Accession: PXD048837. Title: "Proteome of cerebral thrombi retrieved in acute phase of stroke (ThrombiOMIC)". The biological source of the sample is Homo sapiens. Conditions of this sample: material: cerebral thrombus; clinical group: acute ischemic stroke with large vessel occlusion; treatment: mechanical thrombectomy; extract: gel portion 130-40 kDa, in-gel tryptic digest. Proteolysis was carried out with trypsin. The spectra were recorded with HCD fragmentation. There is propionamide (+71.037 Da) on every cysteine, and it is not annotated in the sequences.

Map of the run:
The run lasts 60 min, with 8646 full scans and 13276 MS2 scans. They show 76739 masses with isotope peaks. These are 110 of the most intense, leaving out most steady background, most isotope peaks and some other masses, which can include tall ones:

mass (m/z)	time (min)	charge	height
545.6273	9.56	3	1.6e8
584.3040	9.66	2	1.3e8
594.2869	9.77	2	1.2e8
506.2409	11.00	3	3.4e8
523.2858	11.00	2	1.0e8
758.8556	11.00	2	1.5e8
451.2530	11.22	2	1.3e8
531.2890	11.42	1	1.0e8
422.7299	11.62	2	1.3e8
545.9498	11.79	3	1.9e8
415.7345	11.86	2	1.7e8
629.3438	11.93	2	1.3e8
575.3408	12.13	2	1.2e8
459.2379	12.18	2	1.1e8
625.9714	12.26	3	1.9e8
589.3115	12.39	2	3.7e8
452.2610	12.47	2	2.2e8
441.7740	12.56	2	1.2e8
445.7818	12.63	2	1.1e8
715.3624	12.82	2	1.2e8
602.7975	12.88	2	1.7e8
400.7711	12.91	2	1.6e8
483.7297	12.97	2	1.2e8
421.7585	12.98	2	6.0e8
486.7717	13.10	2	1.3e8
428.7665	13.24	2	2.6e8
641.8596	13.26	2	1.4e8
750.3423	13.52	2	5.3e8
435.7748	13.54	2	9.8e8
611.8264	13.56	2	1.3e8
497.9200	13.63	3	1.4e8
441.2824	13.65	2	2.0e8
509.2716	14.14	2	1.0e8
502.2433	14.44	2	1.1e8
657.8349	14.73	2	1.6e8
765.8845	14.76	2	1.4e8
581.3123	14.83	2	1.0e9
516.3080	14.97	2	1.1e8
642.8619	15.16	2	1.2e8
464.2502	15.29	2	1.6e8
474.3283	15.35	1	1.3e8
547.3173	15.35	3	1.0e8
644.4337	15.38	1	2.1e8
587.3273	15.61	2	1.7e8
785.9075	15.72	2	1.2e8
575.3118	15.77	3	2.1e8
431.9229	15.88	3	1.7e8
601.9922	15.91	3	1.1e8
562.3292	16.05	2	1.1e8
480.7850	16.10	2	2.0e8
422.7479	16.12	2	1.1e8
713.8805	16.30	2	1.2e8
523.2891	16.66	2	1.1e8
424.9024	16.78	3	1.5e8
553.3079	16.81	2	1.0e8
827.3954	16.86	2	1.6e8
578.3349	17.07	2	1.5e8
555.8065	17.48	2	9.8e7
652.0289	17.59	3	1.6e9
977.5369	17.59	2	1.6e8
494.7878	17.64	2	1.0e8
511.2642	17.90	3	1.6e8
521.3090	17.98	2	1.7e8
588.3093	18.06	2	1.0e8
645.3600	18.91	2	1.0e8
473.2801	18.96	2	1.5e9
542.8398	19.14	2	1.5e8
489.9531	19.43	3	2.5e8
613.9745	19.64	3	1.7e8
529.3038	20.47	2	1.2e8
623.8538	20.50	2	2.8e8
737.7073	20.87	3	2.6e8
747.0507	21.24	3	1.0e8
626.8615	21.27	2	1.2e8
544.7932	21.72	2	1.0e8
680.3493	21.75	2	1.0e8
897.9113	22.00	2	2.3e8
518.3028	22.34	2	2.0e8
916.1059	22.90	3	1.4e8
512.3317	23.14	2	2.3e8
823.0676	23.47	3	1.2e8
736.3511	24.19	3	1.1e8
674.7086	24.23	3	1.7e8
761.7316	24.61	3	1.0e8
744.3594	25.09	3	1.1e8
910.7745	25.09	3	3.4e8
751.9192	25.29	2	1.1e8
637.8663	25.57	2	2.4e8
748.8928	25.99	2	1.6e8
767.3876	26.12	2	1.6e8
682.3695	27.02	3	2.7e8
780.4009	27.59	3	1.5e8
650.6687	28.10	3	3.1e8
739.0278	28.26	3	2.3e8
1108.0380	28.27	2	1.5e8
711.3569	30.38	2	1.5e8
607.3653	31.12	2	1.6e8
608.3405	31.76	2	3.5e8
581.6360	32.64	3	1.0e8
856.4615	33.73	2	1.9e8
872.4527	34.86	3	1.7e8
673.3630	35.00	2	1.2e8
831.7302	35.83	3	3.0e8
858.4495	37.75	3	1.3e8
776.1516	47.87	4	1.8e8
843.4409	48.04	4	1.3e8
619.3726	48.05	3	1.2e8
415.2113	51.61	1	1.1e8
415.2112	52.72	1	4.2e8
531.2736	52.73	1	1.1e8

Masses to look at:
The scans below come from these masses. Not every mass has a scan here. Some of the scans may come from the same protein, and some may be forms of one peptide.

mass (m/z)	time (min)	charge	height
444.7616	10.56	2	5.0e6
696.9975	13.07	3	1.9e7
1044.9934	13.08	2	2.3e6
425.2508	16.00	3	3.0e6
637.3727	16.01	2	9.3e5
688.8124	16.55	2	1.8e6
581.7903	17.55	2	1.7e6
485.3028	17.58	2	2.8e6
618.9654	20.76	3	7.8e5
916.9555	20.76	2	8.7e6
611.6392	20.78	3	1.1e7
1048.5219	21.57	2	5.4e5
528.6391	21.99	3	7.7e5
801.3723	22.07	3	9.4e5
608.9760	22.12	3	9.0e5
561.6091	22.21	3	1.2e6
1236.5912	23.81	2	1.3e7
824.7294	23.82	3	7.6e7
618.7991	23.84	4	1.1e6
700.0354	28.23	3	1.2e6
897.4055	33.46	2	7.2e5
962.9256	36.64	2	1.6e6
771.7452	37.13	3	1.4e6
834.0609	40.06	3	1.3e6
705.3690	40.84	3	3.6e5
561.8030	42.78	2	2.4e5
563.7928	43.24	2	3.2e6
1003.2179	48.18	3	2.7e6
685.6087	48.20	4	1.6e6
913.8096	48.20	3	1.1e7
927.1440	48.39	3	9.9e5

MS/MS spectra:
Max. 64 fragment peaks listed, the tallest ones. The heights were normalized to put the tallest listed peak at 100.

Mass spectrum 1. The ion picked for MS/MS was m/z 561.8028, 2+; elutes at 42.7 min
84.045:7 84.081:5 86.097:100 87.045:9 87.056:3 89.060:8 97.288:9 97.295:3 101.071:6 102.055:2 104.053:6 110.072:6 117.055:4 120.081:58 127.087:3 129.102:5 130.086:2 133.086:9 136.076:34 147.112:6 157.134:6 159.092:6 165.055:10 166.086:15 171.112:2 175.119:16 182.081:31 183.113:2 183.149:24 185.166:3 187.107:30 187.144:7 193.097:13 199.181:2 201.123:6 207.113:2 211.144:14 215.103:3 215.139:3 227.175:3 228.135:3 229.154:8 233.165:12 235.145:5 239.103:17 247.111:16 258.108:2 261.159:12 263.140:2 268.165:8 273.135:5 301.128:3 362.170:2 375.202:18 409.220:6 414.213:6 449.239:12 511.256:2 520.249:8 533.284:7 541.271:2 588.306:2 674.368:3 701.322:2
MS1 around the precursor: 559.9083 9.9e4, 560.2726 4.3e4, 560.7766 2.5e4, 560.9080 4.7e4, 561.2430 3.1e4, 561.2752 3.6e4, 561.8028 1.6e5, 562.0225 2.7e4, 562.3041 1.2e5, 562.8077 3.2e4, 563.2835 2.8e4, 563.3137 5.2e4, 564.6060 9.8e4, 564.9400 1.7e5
Sequence: FLNWIPLGY
Confidence in the match: 95%
Runners-up: none
Annotation: 182.081 is y1; 239.103 is y2; 449.239 is y4; 261.159 is b2; 375.202 is b3; 674.368 is b5; 233.165 is a2; 171.112 is internal LG; 183.149 is internal IP-28; 211.144 is internal IP; 228.135 is internal LN; 268.165 is internal PLG; 273.135 is internal NW-28; 301.128 is internal NW; 414.213 is internal LNW; 86.097 is imm(L/I); 87.056 is imm(N); 120.081 is imm(F); 136.076 is imm(Y); 159.092 is imm(W)

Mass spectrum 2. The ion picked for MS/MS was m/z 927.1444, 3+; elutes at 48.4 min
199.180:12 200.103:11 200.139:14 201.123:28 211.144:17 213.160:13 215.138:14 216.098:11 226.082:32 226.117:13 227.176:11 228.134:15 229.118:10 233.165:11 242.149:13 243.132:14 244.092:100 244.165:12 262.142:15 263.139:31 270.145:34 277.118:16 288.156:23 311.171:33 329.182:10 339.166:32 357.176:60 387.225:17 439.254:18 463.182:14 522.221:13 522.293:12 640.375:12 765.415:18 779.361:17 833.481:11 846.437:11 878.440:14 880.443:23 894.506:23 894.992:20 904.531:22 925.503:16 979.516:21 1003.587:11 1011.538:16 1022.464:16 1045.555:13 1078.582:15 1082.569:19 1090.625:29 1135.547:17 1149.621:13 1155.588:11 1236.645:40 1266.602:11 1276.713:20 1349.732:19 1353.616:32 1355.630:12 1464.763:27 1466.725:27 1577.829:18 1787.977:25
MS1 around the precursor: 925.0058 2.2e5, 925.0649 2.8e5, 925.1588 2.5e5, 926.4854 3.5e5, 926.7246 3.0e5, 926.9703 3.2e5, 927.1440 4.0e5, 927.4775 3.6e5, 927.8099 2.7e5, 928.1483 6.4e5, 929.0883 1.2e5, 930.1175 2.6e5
Sequence: ENILFGM[Oxidation]GNPLLDISAVVDKDFLDK
Confidence in the match: 99%
Runners-up: none
Annotation: 262.142 is y2; 522.293 is y4; 765.415 is y6; 880.443 is y7; 979.516 is y8; 1078.582 is y9; 1149.621 is y10; 1236.645 is y11; 1349.732 is y12; 1464.763 is y13; 1577.829 is y14; 1787.977 is y16; 894.506 is y16^2; 1155.588 is y21^2; 244.092 is b2; 357.176 is b3; 226.082 is b2-18; 339.166 is b3-18; 216.098 is a2; 329.182 is a3; 199.180 is internal IL-28; 200.139 is internal NI-28; 201.123 is internal IS; 211.144 is internal PL; 227.176 is internal IL; 228.134 is internal NI; 229.118 is internal LD; 439.254 is internal PLLD

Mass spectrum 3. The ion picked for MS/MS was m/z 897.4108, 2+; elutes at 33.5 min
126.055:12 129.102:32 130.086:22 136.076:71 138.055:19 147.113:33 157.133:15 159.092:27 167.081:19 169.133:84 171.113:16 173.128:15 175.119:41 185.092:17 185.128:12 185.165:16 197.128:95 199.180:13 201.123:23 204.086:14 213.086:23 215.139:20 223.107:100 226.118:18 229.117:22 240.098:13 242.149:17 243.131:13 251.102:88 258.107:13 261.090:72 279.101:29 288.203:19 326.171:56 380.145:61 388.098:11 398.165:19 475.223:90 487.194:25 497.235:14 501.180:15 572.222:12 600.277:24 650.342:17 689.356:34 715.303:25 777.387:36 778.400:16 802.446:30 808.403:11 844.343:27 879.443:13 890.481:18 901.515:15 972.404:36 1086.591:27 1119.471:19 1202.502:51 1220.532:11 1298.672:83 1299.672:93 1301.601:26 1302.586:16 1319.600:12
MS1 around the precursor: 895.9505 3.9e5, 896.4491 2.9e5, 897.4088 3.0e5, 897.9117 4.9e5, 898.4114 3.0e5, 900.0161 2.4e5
Sequence: DSFHLDEQFTVPVEM
Confidence in the match: 99%
Runners-up: none
Annotation: 279.101 is y2; 475.223 is y4; 487.194 is b4; 600.277 is b5; 715.303 is b6; 844.343 is b7; 972.404 is b8; 1119.471 is b9; 1220.532 is b10; 1319.600 is b11; 261.090 is y2-18; 1202.502 is b10-18; 326.171 is internal PVE

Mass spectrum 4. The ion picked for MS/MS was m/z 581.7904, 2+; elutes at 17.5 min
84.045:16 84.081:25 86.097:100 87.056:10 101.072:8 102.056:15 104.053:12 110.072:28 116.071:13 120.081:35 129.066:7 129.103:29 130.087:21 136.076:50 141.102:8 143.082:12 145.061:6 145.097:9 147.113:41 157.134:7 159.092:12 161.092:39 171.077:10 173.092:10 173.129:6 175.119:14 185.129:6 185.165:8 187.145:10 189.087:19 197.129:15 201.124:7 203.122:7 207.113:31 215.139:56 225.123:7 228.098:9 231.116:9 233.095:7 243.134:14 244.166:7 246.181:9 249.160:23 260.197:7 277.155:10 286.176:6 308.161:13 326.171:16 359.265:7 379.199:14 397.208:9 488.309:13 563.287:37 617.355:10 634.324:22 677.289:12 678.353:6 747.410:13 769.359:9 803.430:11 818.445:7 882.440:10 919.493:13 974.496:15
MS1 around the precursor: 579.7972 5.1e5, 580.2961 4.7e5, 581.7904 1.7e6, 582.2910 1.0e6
Sequence: unknown
Some peaks fit a peptide that may have been co-isolated: EITALAPSTMK/2 at m/z 581.31, with 147.113 is y1; 243.134 is b2; 379.199 is y3; 563.287 is y5; 634.324 is y6; 747.410 is y7; 818.445 is y8; 919.493 is y9

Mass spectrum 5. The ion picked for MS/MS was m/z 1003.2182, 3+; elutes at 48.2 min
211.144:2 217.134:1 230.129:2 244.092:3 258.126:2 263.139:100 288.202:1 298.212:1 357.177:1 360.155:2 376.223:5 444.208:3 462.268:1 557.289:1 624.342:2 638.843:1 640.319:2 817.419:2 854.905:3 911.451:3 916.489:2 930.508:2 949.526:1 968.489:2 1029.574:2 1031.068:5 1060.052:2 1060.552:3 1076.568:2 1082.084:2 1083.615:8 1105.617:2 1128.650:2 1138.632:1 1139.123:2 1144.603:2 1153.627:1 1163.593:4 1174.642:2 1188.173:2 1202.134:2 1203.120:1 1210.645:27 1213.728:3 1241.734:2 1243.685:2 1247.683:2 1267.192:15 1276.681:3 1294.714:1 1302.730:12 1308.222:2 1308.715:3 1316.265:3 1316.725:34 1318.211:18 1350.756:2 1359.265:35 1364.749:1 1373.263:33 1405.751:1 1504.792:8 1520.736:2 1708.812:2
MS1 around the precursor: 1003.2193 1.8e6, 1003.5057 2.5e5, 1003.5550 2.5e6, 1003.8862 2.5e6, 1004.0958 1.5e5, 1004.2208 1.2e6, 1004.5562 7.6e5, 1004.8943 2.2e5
Sequence: EVLARLHEEAQLLAELSDQAAAVTWLK selected as M+3
Confidence in the match: 45%
Runners-up: MFAVDAKALPQNKPRPLTQEEIAQRR (confidence 20%)
Different peptides fit this precursor.
Annotation for the first candidate: 1302.730 is y12; 1276.681 is b11; 638.843 is b11^2; 1144.603 is b21^2; 930.508 is b8-18; 1060.552 is b9-17

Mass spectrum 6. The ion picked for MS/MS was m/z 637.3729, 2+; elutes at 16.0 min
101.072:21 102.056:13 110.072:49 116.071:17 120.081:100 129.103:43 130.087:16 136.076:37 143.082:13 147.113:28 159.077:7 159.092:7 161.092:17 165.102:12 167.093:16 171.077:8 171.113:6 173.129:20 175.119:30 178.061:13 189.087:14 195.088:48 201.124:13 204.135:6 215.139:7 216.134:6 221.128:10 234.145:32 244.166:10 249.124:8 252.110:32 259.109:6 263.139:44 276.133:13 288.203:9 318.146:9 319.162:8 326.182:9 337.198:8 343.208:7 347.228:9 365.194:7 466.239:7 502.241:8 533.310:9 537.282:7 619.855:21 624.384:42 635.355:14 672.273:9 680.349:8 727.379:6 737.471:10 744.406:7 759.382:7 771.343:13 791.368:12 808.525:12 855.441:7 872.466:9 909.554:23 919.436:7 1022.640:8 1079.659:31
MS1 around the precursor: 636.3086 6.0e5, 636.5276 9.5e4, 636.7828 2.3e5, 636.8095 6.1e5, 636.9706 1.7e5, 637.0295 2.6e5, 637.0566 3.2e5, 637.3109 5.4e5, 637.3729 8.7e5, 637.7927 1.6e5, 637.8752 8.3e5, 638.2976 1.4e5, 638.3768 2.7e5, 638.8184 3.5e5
Sequence: GHGLTALPALPAR
Confidence in the match: 99%
Runners-up: none
Annotation: 175.119 is y1; 343.208 is y3; 624.384 is y6; 737.471 is y7; 909.554 is y9; 1022.640 is y10; 1079.659 is y11; 195.088 is b2; 252.110 is b3; 365.194 is b4; 466.239 is b5; 537.282 is b6; 326.182 is y3-17; 167.093 is a2; 337.198 is a4; 110.072 is imm(H)

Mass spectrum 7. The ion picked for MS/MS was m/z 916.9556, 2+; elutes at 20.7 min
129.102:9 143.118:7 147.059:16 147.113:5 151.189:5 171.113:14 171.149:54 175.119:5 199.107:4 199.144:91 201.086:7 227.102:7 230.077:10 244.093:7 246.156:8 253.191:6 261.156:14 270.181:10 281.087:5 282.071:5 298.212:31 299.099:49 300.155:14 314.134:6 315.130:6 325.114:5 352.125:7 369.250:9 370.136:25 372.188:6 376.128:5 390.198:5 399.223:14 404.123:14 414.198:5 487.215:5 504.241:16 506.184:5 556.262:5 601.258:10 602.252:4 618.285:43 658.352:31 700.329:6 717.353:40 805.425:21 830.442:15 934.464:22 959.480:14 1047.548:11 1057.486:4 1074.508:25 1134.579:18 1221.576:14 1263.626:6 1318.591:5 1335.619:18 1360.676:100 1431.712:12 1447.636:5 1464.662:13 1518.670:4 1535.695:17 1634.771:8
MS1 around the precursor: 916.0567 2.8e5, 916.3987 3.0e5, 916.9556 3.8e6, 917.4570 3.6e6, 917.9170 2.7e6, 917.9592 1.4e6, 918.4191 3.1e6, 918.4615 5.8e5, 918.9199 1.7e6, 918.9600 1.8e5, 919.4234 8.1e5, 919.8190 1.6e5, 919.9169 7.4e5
Sequence: VVVAENFDEIVNNENK
Confidence in the match: 99%
Runners-up: none
Annotation: 147.113 is y1; 261.156 is y2; 390.198 is y3; 504.241 is y4; 618.285 is y5; 717.353 is y6; 830.442 is y7; 959.480 is y8; 1074.508 is y9; 1221.576 is y10; 1335.619 is y11; 1464.662 is y12; 1535.695 is y13; 1634.771 is y14; 199.144 is b2; 298.212 is b3; 369.250 is b4; 129.102 is y1-18; 372.188 is y3-18; 487.215 is y4-17; 601.258 is y5-17; 700.329 is y6-17; 1057.486 is y9-17; 1318.591 is y11-17; 1447.636 is y12-17; 1518.670 is y13-17; 171.149 is a2; 143.118 is internal VA-28; 171.113 is internal VA; 201.086 is internal AE; 244.093 is internal EN; 270.181 is internal VVA; 300.155 is internal VAE; 315.130 is internal AEN; 399.223 is internal VVAE; 414.198 is internal VAEN
Probably mixed in: DNCAPESIEFPVSEAR/2 at m/z 917.92, with 175.119 is y1; 230.077 is b2; 246.156 is y2; 404.123 is b3; 658.352 is y6; 805.425 is y7; 934.464 is y8; 1047.548 is y9; 1134.579 is y10; 1263.626 is y11; 1360.676 is y12; 1431.712 is y13

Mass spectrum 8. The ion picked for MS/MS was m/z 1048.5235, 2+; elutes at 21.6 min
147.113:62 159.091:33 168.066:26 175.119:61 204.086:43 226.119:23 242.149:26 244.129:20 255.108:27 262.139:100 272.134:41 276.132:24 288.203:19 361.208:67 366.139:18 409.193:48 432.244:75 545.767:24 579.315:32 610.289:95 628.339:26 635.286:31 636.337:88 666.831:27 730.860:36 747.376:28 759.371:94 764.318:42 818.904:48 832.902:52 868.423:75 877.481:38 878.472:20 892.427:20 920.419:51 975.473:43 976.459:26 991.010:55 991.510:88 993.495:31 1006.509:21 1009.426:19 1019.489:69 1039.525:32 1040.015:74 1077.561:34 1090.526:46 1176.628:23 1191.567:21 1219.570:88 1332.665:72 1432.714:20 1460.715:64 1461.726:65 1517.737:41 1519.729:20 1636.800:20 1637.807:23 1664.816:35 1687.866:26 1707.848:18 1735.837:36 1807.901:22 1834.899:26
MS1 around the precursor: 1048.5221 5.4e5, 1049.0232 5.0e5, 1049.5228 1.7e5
Sequence: DRHPEEGVVAELQGFAVDK
Confidence in the match: 99%
Runners-up: none
Annotation: 147.113 is y1; 262.139 is y2; 361.208 is y3; 432.244 is y4; 579.315 is y5; 636.337 is y6; 877.481 is y8; 1006.509 is y9; 1077.561 is y10; 1176.628 is y11; 1687.866 is y16; 991.010 is y18^2; 272.134 is b2; 409.193 is b3; 635.286 is b5; 920.419 is b8; 1019.489 is b9; 1090.526 is b10; 545.767 is b10^2; 1219.570 is b11; 610.289 is b11^2; 1332.665 is b12; 666.831 is b12^2; 1460.715 is b13; 730.860 is b13^2; 1517.737 is b14; 759.371 is b14^2; 1664.816 is b15; 832.902 is b15^2; 1735.837 is b16; 868.423 is b16^2; 1834.899 is b17; 975.473 is b18^2; 244.129 is y2-18; 747.376 is y7-17; 1807.901 is y17-17; 255.108 is b2-17; 892.427 is a8; 1191.567 is a11; 1432.714 is a13; 1636.800 is a15; 1707.848 is a16; 1039.525 is precursor-18^2; 1040.015 is precursor-17^2; 242.149 is internal LQ; 276.132 is internal GFA; 991.510 is y18^2 isotope; 1461.726 is b13 isotope; 1637.807 is a15 isotope

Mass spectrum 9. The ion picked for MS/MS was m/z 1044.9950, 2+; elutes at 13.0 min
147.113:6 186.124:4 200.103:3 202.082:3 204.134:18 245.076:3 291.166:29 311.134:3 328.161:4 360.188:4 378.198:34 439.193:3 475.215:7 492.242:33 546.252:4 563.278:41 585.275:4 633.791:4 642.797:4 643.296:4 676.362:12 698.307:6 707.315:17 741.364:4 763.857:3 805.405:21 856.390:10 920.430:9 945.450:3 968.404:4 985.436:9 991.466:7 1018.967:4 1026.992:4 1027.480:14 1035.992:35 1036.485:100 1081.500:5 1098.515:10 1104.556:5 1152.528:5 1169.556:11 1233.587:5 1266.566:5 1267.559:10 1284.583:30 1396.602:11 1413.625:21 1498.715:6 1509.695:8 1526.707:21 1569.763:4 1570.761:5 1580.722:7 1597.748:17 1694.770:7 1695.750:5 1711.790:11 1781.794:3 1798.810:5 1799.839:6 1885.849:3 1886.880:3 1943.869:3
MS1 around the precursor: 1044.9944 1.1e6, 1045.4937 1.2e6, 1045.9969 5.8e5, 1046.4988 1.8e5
Sequence: QAQQERDELADEIANSSGK
Confidence in the match: 99%
Runners-up: none
Annotation: 147.113 is y1; 204.134 is y2; 291.166 is y3; 378.198 is y4; 492.242 is y5; 563.278 is y6; 676.362 is y7; 805.405 is y8; 920.430 is y9; 991.466 is y10; 1104.556 is y11; 1233.587 is y12; 945.450 is y17^2; 200.103 is b2; 328.161 is b3; 741.364 is b6; 856.390 is b7; 985.436 is b8; 1098.515 is b9; 1169.556 is b10; 585.275 is b10^2; 1284.583 is b11; 642.797 is b11^2; 1413.625 is b12; 707.315 is b12^2; 1526.707 is b13; 763.857 is b13^2; 1597.748 is b14; 1711.790 is b15; 1798.810 is b16; 1885.849 is b17; 186.124 is y2-18; 360.188 is y4-18; 475.215 is y5-17; 546.252 is y6-17; 311.134 is b3-17; 439.193 is b4-17; 968.404 is b8-17; 1081.500 is b9-17; 1152.528 is b10-17; 1266.566 is b11-18; 1267.559 is b11-17; 633.791 is b11-18^2; 1396.602 is b12-17; 698.307 is b12-18^2; 1580.722 is b14-17; 1694.770 is b15-17; 1781.794 is b16-17; 1498.715 is a13; 1035.992 is precursor-18^2; 1036.485 is precursor-17^2; 202.082 is internal NS; 245.076 is internal DE; 643.296 is b11^2 isotope

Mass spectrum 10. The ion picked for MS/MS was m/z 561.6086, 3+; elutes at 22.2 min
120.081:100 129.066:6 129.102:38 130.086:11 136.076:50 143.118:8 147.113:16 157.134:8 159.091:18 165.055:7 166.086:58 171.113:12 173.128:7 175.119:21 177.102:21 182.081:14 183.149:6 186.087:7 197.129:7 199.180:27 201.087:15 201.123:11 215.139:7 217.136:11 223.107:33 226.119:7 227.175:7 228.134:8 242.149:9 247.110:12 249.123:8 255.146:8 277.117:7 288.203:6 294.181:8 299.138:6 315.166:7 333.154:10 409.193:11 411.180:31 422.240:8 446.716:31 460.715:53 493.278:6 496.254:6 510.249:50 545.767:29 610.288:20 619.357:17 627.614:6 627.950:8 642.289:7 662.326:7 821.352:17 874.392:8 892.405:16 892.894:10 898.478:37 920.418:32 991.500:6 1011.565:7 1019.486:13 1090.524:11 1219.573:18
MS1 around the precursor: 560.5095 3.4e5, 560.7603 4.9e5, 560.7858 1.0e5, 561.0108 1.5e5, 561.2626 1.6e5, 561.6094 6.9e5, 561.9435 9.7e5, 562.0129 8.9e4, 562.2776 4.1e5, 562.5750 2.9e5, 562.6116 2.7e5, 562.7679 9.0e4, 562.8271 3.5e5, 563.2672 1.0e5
Against scan 8, the neutral mass is about 413.23 Da lighter. Shared peaks include that scan's b3, b8, b9, b10, b10^2, b11 and b11^2. Shifted by that mass: that scan's y5 to 166.086 (y1 here), y6 to 223.107 (y2 here).
Sequence: DRHPEEGVVAELQGF
Confidence in the match: 99%
Runners-up: none
Annotation: 166.086 is y1; 223.107 is y2; 409.193 is b3; 821.352 is b7; 411.180 is b7^2; 920.418 is b8; 460.715 is b8^2; 1019.486 is b9; 510.249 is b9^2; 1090.524 is b10; 545.767 is b10^2; 1219.573 is b11; 610.288 is b11^2; 333.154 is y3-18; 991.500 is a9; 143.118 is internal VA-28; 171.113 is internal VA; 186.087 is internal QG; 201.087 is internal AE; 242.149 is internal LQ; 120.081 is imm(F)

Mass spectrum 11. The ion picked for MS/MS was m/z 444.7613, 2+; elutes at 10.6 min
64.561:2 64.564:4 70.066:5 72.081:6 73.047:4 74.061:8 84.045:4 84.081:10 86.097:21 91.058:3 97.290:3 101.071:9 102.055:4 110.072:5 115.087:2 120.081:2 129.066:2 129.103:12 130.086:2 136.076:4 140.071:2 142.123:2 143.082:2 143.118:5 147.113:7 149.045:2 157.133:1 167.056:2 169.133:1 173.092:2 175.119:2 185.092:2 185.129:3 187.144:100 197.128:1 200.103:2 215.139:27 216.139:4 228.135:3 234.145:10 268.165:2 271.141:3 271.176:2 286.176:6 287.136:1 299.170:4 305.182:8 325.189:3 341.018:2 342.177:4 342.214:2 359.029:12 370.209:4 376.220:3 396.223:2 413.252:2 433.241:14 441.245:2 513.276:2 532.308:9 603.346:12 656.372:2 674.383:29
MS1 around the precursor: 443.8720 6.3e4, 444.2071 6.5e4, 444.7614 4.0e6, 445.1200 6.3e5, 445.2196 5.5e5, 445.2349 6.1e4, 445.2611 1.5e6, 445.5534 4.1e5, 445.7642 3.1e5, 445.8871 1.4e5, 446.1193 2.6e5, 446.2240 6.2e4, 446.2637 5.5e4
Sequence: no peptide assigned

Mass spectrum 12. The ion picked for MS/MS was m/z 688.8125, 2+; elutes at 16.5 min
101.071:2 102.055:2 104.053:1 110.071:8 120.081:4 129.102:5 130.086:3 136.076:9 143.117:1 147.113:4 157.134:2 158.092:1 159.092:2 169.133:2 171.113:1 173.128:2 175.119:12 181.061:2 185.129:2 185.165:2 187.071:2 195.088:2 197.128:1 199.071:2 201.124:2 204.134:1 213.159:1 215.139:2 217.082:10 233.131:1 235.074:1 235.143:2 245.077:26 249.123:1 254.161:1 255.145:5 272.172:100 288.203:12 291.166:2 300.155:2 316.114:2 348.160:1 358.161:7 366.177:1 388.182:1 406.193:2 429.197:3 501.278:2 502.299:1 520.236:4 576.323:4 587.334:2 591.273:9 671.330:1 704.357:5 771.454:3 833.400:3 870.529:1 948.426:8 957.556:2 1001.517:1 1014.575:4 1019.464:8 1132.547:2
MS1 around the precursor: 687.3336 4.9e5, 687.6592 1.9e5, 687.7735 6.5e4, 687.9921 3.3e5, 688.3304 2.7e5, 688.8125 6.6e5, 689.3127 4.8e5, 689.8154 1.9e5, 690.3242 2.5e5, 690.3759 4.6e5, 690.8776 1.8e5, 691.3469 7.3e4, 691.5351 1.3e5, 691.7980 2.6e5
Compared with scan 9, this peptide measures about 712.36 Da lighter. Shared peaks include scan 9's y1, y2 and y3.
Sequence: DELADEIANS[Formyl]SGK
Confidence in the match: 85%
Runners-up: none
Annotation: 147.113 is y1; 204.134 is y2; 291.166 is y3; 406.193 is y4; 520.236 is y5; 591.273 is y6; 704.357 is y7; 833.400 is y8; 948.426 is y9; 1019.464 is y10; 1132.547 is y11; 245.077 is b2; 358.161 is b3; 429.197 is b4; 129.102 is y1-18; 130.086 is y1-17; 388.182 is y4-18; 217.082 is a2; 300.155 is internal LAD; 316.114 is internal ADE; 102.055 is imm(E)

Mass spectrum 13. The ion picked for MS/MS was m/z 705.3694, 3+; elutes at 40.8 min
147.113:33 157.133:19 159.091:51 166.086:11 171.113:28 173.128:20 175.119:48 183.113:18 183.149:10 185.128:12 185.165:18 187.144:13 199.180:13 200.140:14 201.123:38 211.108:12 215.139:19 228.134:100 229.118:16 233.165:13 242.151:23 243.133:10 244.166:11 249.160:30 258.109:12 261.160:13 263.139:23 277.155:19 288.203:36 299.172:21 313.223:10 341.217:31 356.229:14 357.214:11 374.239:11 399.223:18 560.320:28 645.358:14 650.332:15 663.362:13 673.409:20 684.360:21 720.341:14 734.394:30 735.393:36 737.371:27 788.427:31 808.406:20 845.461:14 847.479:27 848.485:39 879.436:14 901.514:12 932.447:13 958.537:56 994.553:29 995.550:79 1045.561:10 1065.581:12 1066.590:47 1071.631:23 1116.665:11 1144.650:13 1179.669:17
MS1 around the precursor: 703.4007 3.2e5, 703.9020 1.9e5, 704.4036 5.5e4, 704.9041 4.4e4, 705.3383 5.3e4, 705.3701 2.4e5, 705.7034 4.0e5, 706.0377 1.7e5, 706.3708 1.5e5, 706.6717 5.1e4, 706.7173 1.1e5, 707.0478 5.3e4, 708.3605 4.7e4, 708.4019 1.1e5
Sequence: IYAYDNFGVLGLDLWQVK
Confidence in the match: 99%
Runners-up: none
Annotation: 147.113 is y1; 374.239 is y3; 560.320 is y4; 673.409 is y5; 788.427 is y6; 901.514 is y7; 958.537 is y8; 277.155 is b2; 356.229 is y3-18; 357.214 is y3-17; 249.160 is a2; 399.223 is internal LGLD; 159.091 is imm(W)

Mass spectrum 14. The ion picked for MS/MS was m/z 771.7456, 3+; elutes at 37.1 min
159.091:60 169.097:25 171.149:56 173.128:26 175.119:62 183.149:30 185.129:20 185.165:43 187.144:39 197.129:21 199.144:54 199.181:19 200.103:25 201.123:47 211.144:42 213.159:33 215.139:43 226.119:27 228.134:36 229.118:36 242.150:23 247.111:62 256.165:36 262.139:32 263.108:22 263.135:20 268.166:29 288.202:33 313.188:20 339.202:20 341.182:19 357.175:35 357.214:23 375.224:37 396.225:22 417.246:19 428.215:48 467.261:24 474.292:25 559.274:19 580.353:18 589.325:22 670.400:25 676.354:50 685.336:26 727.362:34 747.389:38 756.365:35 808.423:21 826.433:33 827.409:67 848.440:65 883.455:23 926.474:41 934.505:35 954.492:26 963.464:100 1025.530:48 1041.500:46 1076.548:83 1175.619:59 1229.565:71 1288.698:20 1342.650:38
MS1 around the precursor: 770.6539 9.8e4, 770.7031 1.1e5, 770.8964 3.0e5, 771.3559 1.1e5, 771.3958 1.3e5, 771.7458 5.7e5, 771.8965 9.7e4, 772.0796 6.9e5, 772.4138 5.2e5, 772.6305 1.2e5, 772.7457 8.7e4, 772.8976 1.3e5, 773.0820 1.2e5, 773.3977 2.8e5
Sequence: GLQERGEALAAYLDGREPVLR
Confidence in the match: 50%
Runners-up: none
Annotation: 175.119 is y1; 288.202 is y2; 1288.698 is y11; 428.215 is b4; 954.492 is b9; 1025.530 is b10; 934.505 is y17-18^2

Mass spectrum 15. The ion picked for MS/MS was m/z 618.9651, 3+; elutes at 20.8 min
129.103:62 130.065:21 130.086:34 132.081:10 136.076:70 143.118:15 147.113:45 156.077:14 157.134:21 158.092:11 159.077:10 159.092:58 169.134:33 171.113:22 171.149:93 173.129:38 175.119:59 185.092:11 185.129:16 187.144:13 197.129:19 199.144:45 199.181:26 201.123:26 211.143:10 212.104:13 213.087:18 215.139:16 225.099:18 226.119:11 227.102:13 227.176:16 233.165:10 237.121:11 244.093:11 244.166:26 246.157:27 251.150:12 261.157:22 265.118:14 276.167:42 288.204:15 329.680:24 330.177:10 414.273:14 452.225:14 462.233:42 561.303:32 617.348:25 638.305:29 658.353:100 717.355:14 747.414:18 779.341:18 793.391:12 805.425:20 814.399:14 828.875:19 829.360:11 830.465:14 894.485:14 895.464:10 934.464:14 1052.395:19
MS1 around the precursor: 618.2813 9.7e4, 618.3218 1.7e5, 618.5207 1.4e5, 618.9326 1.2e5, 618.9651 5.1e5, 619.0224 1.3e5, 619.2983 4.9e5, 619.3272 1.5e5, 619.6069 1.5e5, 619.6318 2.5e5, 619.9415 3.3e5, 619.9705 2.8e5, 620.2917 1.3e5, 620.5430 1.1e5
Sequence: VVVAENFDEIVNNENK plus a sodium ion in place of a proton (+21.982 Da), site not determined
Confidence in the match: 40%
Runners-up: none
Annotation: 147.113 is y1; 261.157 is y2; 717.355 is y6; 779.341 is y13^2; 828.875 is y14^2; 199.144 is b2; 129.103 is y1-18; 130.086 is y1-17; 171.149 is a2

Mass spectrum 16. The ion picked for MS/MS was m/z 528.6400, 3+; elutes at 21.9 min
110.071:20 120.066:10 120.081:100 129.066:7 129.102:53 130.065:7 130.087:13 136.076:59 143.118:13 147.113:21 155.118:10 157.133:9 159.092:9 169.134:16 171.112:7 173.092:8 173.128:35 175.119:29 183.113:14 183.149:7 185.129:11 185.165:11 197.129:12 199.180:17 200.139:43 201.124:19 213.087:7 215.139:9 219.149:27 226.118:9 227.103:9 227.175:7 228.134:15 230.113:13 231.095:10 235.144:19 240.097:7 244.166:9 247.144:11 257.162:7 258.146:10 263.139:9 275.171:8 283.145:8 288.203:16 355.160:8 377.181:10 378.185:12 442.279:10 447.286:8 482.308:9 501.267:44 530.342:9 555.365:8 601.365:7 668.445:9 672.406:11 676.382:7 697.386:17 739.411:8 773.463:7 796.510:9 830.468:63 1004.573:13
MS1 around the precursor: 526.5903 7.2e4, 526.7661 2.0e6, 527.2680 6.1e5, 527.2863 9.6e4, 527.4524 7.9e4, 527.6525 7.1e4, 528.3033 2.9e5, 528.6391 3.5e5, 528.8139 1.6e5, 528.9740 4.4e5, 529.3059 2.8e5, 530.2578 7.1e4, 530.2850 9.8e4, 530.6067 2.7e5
Sequence: none found

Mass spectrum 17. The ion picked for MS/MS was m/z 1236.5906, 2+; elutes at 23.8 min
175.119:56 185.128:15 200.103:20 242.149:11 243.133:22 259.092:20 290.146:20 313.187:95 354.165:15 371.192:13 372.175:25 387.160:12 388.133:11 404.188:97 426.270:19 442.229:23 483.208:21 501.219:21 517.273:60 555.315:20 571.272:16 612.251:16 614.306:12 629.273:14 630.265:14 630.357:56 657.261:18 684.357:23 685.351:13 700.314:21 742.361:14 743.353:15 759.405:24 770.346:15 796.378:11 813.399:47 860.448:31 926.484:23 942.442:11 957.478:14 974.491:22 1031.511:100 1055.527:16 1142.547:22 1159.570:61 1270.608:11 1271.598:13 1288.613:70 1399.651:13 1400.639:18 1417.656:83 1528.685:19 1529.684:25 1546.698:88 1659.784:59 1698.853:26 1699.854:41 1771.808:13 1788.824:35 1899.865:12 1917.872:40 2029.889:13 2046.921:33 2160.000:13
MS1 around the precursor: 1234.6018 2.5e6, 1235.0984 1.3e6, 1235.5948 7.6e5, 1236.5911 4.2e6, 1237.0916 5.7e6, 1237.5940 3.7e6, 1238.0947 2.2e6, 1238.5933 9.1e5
Sequence: IAQLEEELEEEQGNTELINDR
Confidence in the match: 99%
Runners-up: none
Annotation: 175.119 is y1; 290.146 is y2; 404.188 is y3; 517.273 is y4; 630.357 is y5; 759.405 is y6; 860.448 is y7; 974.491 is y8; 1031.511 is y9; 1159.570 is y10; 1288.613 is y11; 1417.656 is y12; 1546.698 is y13; 1659.784 is y14; 1788.824 is y15; 1917.872 is y16; 2046.921 is y17; 2160.000 is y18; 185.128 is b2; 313.187 is b3; 426.270 is b4; 555.315 is b5; 684.357 is b6; 813.399 is b7; 926.484 is b8; 1055.527 is b9; 387.160 is y3-17; 1142.547 is y10-17; 1270.608 is y11-18; 1399.651 is y12-18; 1400.639 is y12-17; 1528.685 is y13-18; 1529.684 is y13-17; 1771.808 is y15-17; 1899.865 is y16-18; 2029.889 is y17-17; 796.378 is b7-17; 200.103 is internal AQ; 242.149 is internal QL; 243.133 is internal LE; 259.092 is internal EE; 354.165 is internal LEE-18; 371.192 is internal QLE; 372.175 is internal LEE; 388.133 is internal EEE; 442.229 is internal AQLE; 501.219 is internal LEEE

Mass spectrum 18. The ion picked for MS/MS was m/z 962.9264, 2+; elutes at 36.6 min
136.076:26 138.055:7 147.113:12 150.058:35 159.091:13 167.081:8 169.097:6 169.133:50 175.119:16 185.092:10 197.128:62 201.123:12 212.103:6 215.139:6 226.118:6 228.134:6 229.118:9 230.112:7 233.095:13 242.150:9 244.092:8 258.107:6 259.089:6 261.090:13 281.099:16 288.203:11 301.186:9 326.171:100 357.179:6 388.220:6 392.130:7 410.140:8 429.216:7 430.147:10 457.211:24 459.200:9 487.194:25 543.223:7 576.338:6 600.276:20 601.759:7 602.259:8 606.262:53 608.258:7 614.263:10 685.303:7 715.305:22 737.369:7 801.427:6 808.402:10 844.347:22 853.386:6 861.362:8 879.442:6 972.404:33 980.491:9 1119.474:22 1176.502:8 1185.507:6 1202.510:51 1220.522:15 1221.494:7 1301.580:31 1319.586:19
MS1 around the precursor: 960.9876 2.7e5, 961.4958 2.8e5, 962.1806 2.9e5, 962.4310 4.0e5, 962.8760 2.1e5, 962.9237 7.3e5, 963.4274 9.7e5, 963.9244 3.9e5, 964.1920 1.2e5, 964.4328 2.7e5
Relative to scan 3, the neutral mass is about 131.03 Da heavier. Shared peaks include that scan's b4, b5, b6, b7, b8, b9, b10 and b11. Shifted by that mass: that scan's y2 to 410.140 (y3 here), y4 to 606.262 (y5 here).
Sequence: DSFHLDEQFTVPVEMM
Confidence in the match: 99%
Runners-up: none
Annotation: 150.058 is y1; 281.099 is y2; 410.140 is y3; 606.262 is y5; 487.194 is b4; 600.276 is b5; 715.305 is b6; 844.347 is b7; 972.404 is b8; 1119.474 is b9; 1220.522 is b10; 1319.586 is b11; 392.130 is y3-18; 853.386 is y14-17^2; 1202.510 is b10-18; 601.759 is b10-18^2; 1301.580 is b11-18; 459.200 is a4; 326.171 is internal PVE; 457.211 is internal PVEM; 602.259 is b10-18^2 isotope

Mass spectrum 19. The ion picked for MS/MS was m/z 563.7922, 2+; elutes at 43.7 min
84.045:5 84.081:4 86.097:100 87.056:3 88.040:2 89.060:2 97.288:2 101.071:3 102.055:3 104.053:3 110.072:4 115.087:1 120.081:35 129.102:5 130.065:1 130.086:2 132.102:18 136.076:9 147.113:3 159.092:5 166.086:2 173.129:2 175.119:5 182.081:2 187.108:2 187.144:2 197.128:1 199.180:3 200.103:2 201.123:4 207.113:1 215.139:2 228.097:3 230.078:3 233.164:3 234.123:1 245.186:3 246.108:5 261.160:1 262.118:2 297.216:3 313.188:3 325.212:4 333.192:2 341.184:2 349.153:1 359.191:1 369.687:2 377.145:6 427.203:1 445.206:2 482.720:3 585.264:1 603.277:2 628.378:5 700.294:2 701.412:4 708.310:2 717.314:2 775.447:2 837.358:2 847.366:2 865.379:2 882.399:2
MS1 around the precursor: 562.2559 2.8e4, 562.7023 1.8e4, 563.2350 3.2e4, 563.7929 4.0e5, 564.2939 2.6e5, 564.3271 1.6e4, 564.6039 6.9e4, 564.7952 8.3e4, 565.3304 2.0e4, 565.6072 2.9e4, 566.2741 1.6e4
Sequence: SGTIFDNFLI
Confidence in the match: 60%
Runners-up: none
Annotation: 132.102 is y1; 245.186 is y2; 246.108 is b3; 359.191 is b4; 882.399 is b8; 228.097 is b3-18; 341.184 is b4-18; 603.277 is b6-18; 717.314 is b7-18; 865.379 is b8-17; 187.144 is internal TI-28; 197.128 is internal TI-18; 215.139 is internal TI; 230.078 is internal DN; 233.164 is internal IF-28; 234.123 is internal NF-28; 261.160 is internal IF; 262.118 is internal NF; 377.145 is internal FDN; 86.097 is imm(L/I); 87.056 is imm(N); 88.040 is imm(D); 120.081 is imm(F)

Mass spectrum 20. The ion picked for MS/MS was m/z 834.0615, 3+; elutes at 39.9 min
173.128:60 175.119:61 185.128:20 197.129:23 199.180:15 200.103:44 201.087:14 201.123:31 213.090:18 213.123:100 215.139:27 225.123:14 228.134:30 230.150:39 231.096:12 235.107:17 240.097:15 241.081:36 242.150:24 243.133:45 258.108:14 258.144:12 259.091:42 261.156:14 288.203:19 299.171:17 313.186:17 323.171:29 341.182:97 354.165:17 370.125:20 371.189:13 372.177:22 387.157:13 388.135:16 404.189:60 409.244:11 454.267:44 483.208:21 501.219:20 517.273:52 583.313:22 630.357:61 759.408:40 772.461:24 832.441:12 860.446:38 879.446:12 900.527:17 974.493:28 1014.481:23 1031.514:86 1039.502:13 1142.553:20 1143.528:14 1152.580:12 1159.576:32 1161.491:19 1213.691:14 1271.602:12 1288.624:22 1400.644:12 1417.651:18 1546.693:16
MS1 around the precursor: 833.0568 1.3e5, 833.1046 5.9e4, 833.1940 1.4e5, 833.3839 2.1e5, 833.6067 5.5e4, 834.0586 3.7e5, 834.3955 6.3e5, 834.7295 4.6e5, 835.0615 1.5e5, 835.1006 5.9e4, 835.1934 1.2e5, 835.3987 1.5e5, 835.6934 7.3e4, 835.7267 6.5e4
Relative to scan 17, this peptide measures about 28.00 Da heavier. The peaks in common include that scan's y6, y7, y8, y9, y10, y11, y12 and y13. Moved by the same mass: scan 17's b2 to 213.123, b3 to 341.182, b4 to 454.267, b5 to 583.313.
Sequence: [Formyl]-IAQLEEELEEEQGNTELINDR
Confidence in the match: 85%
Runners-up: none
Annotation: 175.119 is y1; 404.189 is y3; 517.273 is y4; 630.357 is y5; 759.408 is y6; 860.446 is y7; 974.493 is y8; 1031.514 is y9; 1159.576 is y10; 1288.624 is y11; 1417.651 is y12; 1546.693 is y13; 213.123 is b2; 341.182 is b3; 454.267 is b4; 583.313 is b5; 1014.481 is y9-17; 1142.553 is y10-17; 1400.644 is y12-17; 323.171 is b3-18; 185.128 is a2; 313.186 is a3; 200.103 is internal AQ; 213.090 is internal TE-18; 215.139 is internal LE-28; 225.123 is internal LE-18; 228.134 is internal IN; 231.096 is internal TE; 240.097 is internal EQ-18; 241.081 is internal EE-18; 242.150 is internal QL; 243.133 is internal LE; 258.108 is internal EQ; 259.091 is internal EE; 354.165 is internal LEE-18; 370.125 is internal EEE-18; 372.177 is internal LEE; 388.135 is internal EEE; 501.219 is internal LEEE

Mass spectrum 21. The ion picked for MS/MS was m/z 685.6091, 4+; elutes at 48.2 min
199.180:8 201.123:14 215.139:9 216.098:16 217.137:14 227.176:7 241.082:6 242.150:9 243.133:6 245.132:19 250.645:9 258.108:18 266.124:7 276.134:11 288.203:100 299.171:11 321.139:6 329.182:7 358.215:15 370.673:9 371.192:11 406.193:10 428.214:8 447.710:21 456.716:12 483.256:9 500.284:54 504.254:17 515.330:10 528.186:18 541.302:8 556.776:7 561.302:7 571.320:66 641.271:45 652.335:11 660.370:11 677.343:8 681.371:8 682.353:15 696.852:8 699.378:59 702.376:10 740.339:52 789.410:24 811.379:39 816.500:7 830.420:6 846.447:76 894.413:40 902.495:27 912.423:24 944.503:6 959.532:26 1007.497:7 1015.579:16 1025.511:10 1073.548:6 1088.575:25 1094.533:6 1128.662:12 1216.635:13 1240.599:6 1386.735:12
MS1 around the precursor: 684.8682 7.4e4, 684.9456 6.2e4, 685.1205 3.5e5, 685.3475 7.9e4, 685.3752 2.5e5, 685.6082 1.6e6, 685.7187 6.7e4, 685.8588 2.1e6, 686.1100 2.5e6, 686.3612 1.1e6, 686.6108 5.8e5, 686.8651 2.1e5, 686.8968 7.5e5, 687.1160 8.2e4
Sequence: HQM[Oxidation]DLVATLSQLGLQELFQAPDLR
Confidence in the match: 99%
Runners-up: none
Annotation: 288.203 is y2; 500.284 is y4; 250.645 is y4^2; 571.320 is y5; 699.378 is y6; 846.447 is y7; 959.532 is y8; 1088.575 is y9; 1216.635 is y10; 1386.735 is y12; 266.124 is b2; 528.186 is b4; 641.271 is b5; 321.139 is b5^2; 740.339 is b6; 370.673 is b6^2; 811.379 is b7; 406.193 is b7^2; 912.423 is b8; 456.716 is b8^2; 1025.511 is b9; 556.776 is b10^2; 1240.599 is b11; 677.343 is b12^2; 483.256 is y4-17; 681.371 is y6-18; 682.353 is y6-17; 894.413 is b8-18; 447.710 is b8-18^2; 1007.497 is b9-18; 504.254 is b9-18^2; 1094.533 is b10-18; 696.852 is b13-18^2; 201.123 is internal LS; 215.139 is internal TL; 216.098 is internal SQ; 242.150 is internal QL; 243.133 is internal EL; 258.108 is internal QE; 276.134 is internal FQ; 299.171 is internal QLG; 329.182 is internal LSQ; 371.192 is internal LQE; 428.214 is internal GLQE

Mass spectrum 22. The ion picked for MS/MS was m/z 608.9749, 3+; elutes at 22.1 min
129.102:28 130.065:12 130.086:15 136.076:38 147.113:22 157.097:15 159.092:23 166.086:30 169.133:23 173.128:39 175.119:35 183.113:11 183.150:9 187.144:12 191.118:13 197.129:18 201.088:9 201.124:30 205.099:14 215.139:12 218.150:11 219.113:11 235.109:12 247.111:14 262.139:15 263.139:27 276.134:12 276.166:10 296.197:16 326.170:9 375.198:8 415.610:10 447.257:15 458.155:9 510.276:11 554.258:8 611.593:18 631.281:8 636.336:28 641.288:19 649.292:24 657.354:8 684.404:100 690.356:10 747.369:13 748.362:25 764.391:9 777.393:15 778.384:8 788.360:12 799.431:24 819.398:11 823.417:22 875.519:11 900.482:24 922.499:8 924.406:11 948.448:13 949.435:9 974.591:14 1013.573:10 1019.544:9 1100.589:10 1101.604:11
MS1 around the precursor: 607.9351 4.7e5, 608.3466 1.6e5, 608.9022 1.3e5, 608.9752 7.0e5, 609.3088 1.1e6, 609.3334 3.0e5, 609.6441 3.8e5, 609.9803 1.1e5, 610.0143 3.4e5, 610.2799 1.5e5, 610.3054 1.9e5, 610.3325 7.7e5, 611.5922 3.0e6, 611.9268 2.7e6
Against scan 8, the neutral mass is about 271.13 Da lighter. Shared peaks include that scan's y1, y2 and y6. Shifted by that mass: that scan's b8 to 649.292 (b6 here), b9 to 748.362 (b7 here), b10 to 819.398 (b8 here), b11 to 948.448 (b9 here).
Sequence: HPEEGVVAELQGFAVDK
Confidence in the match: 99%
Runners-up: none
Annotation: 147.113 is y1; 262.139 is y2; 636.336 is y6; 764.391 is y7; 649.292 is b6; 748.362 is b7; 819.398 is b8; 948.448 is b9; 129.102 is y1-18; 130.086 is y1-17; 747.369 is y7-17; 631.281 is b6-18

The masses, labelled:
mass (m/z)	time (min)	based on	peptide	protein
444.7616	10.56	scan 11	unlabelled	-
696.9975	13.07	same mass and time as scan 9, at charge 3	QAQQERDELADEIANSSGK	MYH9
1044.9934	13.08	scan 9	QAQQERDELADEIANSSGK	MYH9
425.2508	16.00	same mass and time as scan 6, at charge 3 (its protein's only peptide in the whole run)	GHGLTALPALPAR	GP9 (rests on one peptide)
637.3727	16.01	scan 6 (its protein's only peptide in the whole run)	GHGLTALPALPAR	GP9 (rests on one peptide)
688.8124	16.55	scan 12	DELADEIANS[Formyl]SGK	MYH9
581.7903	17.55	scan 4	unlabelled	-
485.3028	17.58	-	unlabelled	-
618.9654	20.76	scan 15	VVVAENFDEIVNNENK plus a sodium ion in place of a proton (+21.982 Da), site not determined (only a guess)	PDIA3, if the peptide is right
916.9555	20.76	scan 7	VVVAENFDEIVNNENK	PDIA3
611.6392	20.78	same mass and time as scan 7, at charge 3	VVVAENFDEIVNNENK	PDIA3
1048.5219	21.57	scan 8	DRHPEEGVVAELQGFAVDK	CMTM5
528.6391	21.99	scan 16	unlabelled	-
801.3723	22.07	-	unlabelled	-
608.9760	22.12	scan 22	HPEEGVVAELQGFAVDK	CMTM5
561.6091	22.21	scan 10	DRHPEEGVVAELQGF	CMTM5
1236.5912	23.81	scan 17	IAQLEEELEEEQGNTELINDR	MYH9
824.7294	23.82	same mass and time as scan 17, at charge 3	IAQLEEELEEEQGNTELINDR	MYH9
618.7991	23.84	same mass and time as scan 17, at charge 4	IAQLEEELEEEQGNTELINDR	MYH9
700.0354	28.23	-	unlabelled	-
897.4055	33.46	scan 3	DSFHLDEQFTVPVEM	SERPINF2
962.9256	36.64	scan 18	DSFHLDEQFTVPVEMM	SERPINF2
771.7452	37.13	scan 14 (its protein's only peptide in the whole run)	GLQERGEALAAYLDGREPVLR (only a guess)	RASIP1, if the peptide is right (rests on one peptide)
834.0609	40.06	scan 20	[Formyl]-IAQLEEELEEEQGNTELINDR	MYH9
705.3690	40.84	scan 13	IYAYDNFGVLGLDLWQVK	CALR
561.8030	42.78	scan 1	FLNWIPLGY	XPO1
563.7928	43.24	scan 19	SGTIFDNFLI (uncertain)	CALR (or a close relative), if the peptide is right
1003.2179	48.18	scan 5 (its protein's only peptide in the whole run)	EVLARLHEEAQLLAELSDQAAAVTWLK selected as M+3 (only a guess)	OBSCN, if the peptide is right (rests on one peptide)
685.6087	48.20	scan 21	HQM[Oxidation]DLVATLSQLGLQELFQAPDLR	SERPINF2
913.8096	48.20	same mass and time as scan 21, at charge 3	HQM[Oxidation]DLVATLSQLGLQELFQAPDLR	SERPINF2
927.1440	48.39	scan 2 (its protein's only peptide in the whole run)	ENILFGM[Oxidation]GNPLLDISAVVDKDFLDK	ADK (rests on one peptide)

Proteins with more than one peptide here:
- Scans 3, 18 and 21: 3 peptides of Alpha-2-antiplasmin (SERPINF2, P08697). These scans cover residues 253-268 and 343-366 of its 491 residues.
- Scans 8, 10 and 22: 3 peptides of CKLF-like MARVEL transmembrane domain-containing protein 5 (CMTM5, Q96DZ9). These scans cover residues 9-27 of its 223 residues.
- Scans 9, 12, 17 and 20: 3 peptides of Myosin-9 (MYH9, P35579). These scans cover residues 1698-1716 and 1731-1751 of its 1960 residues.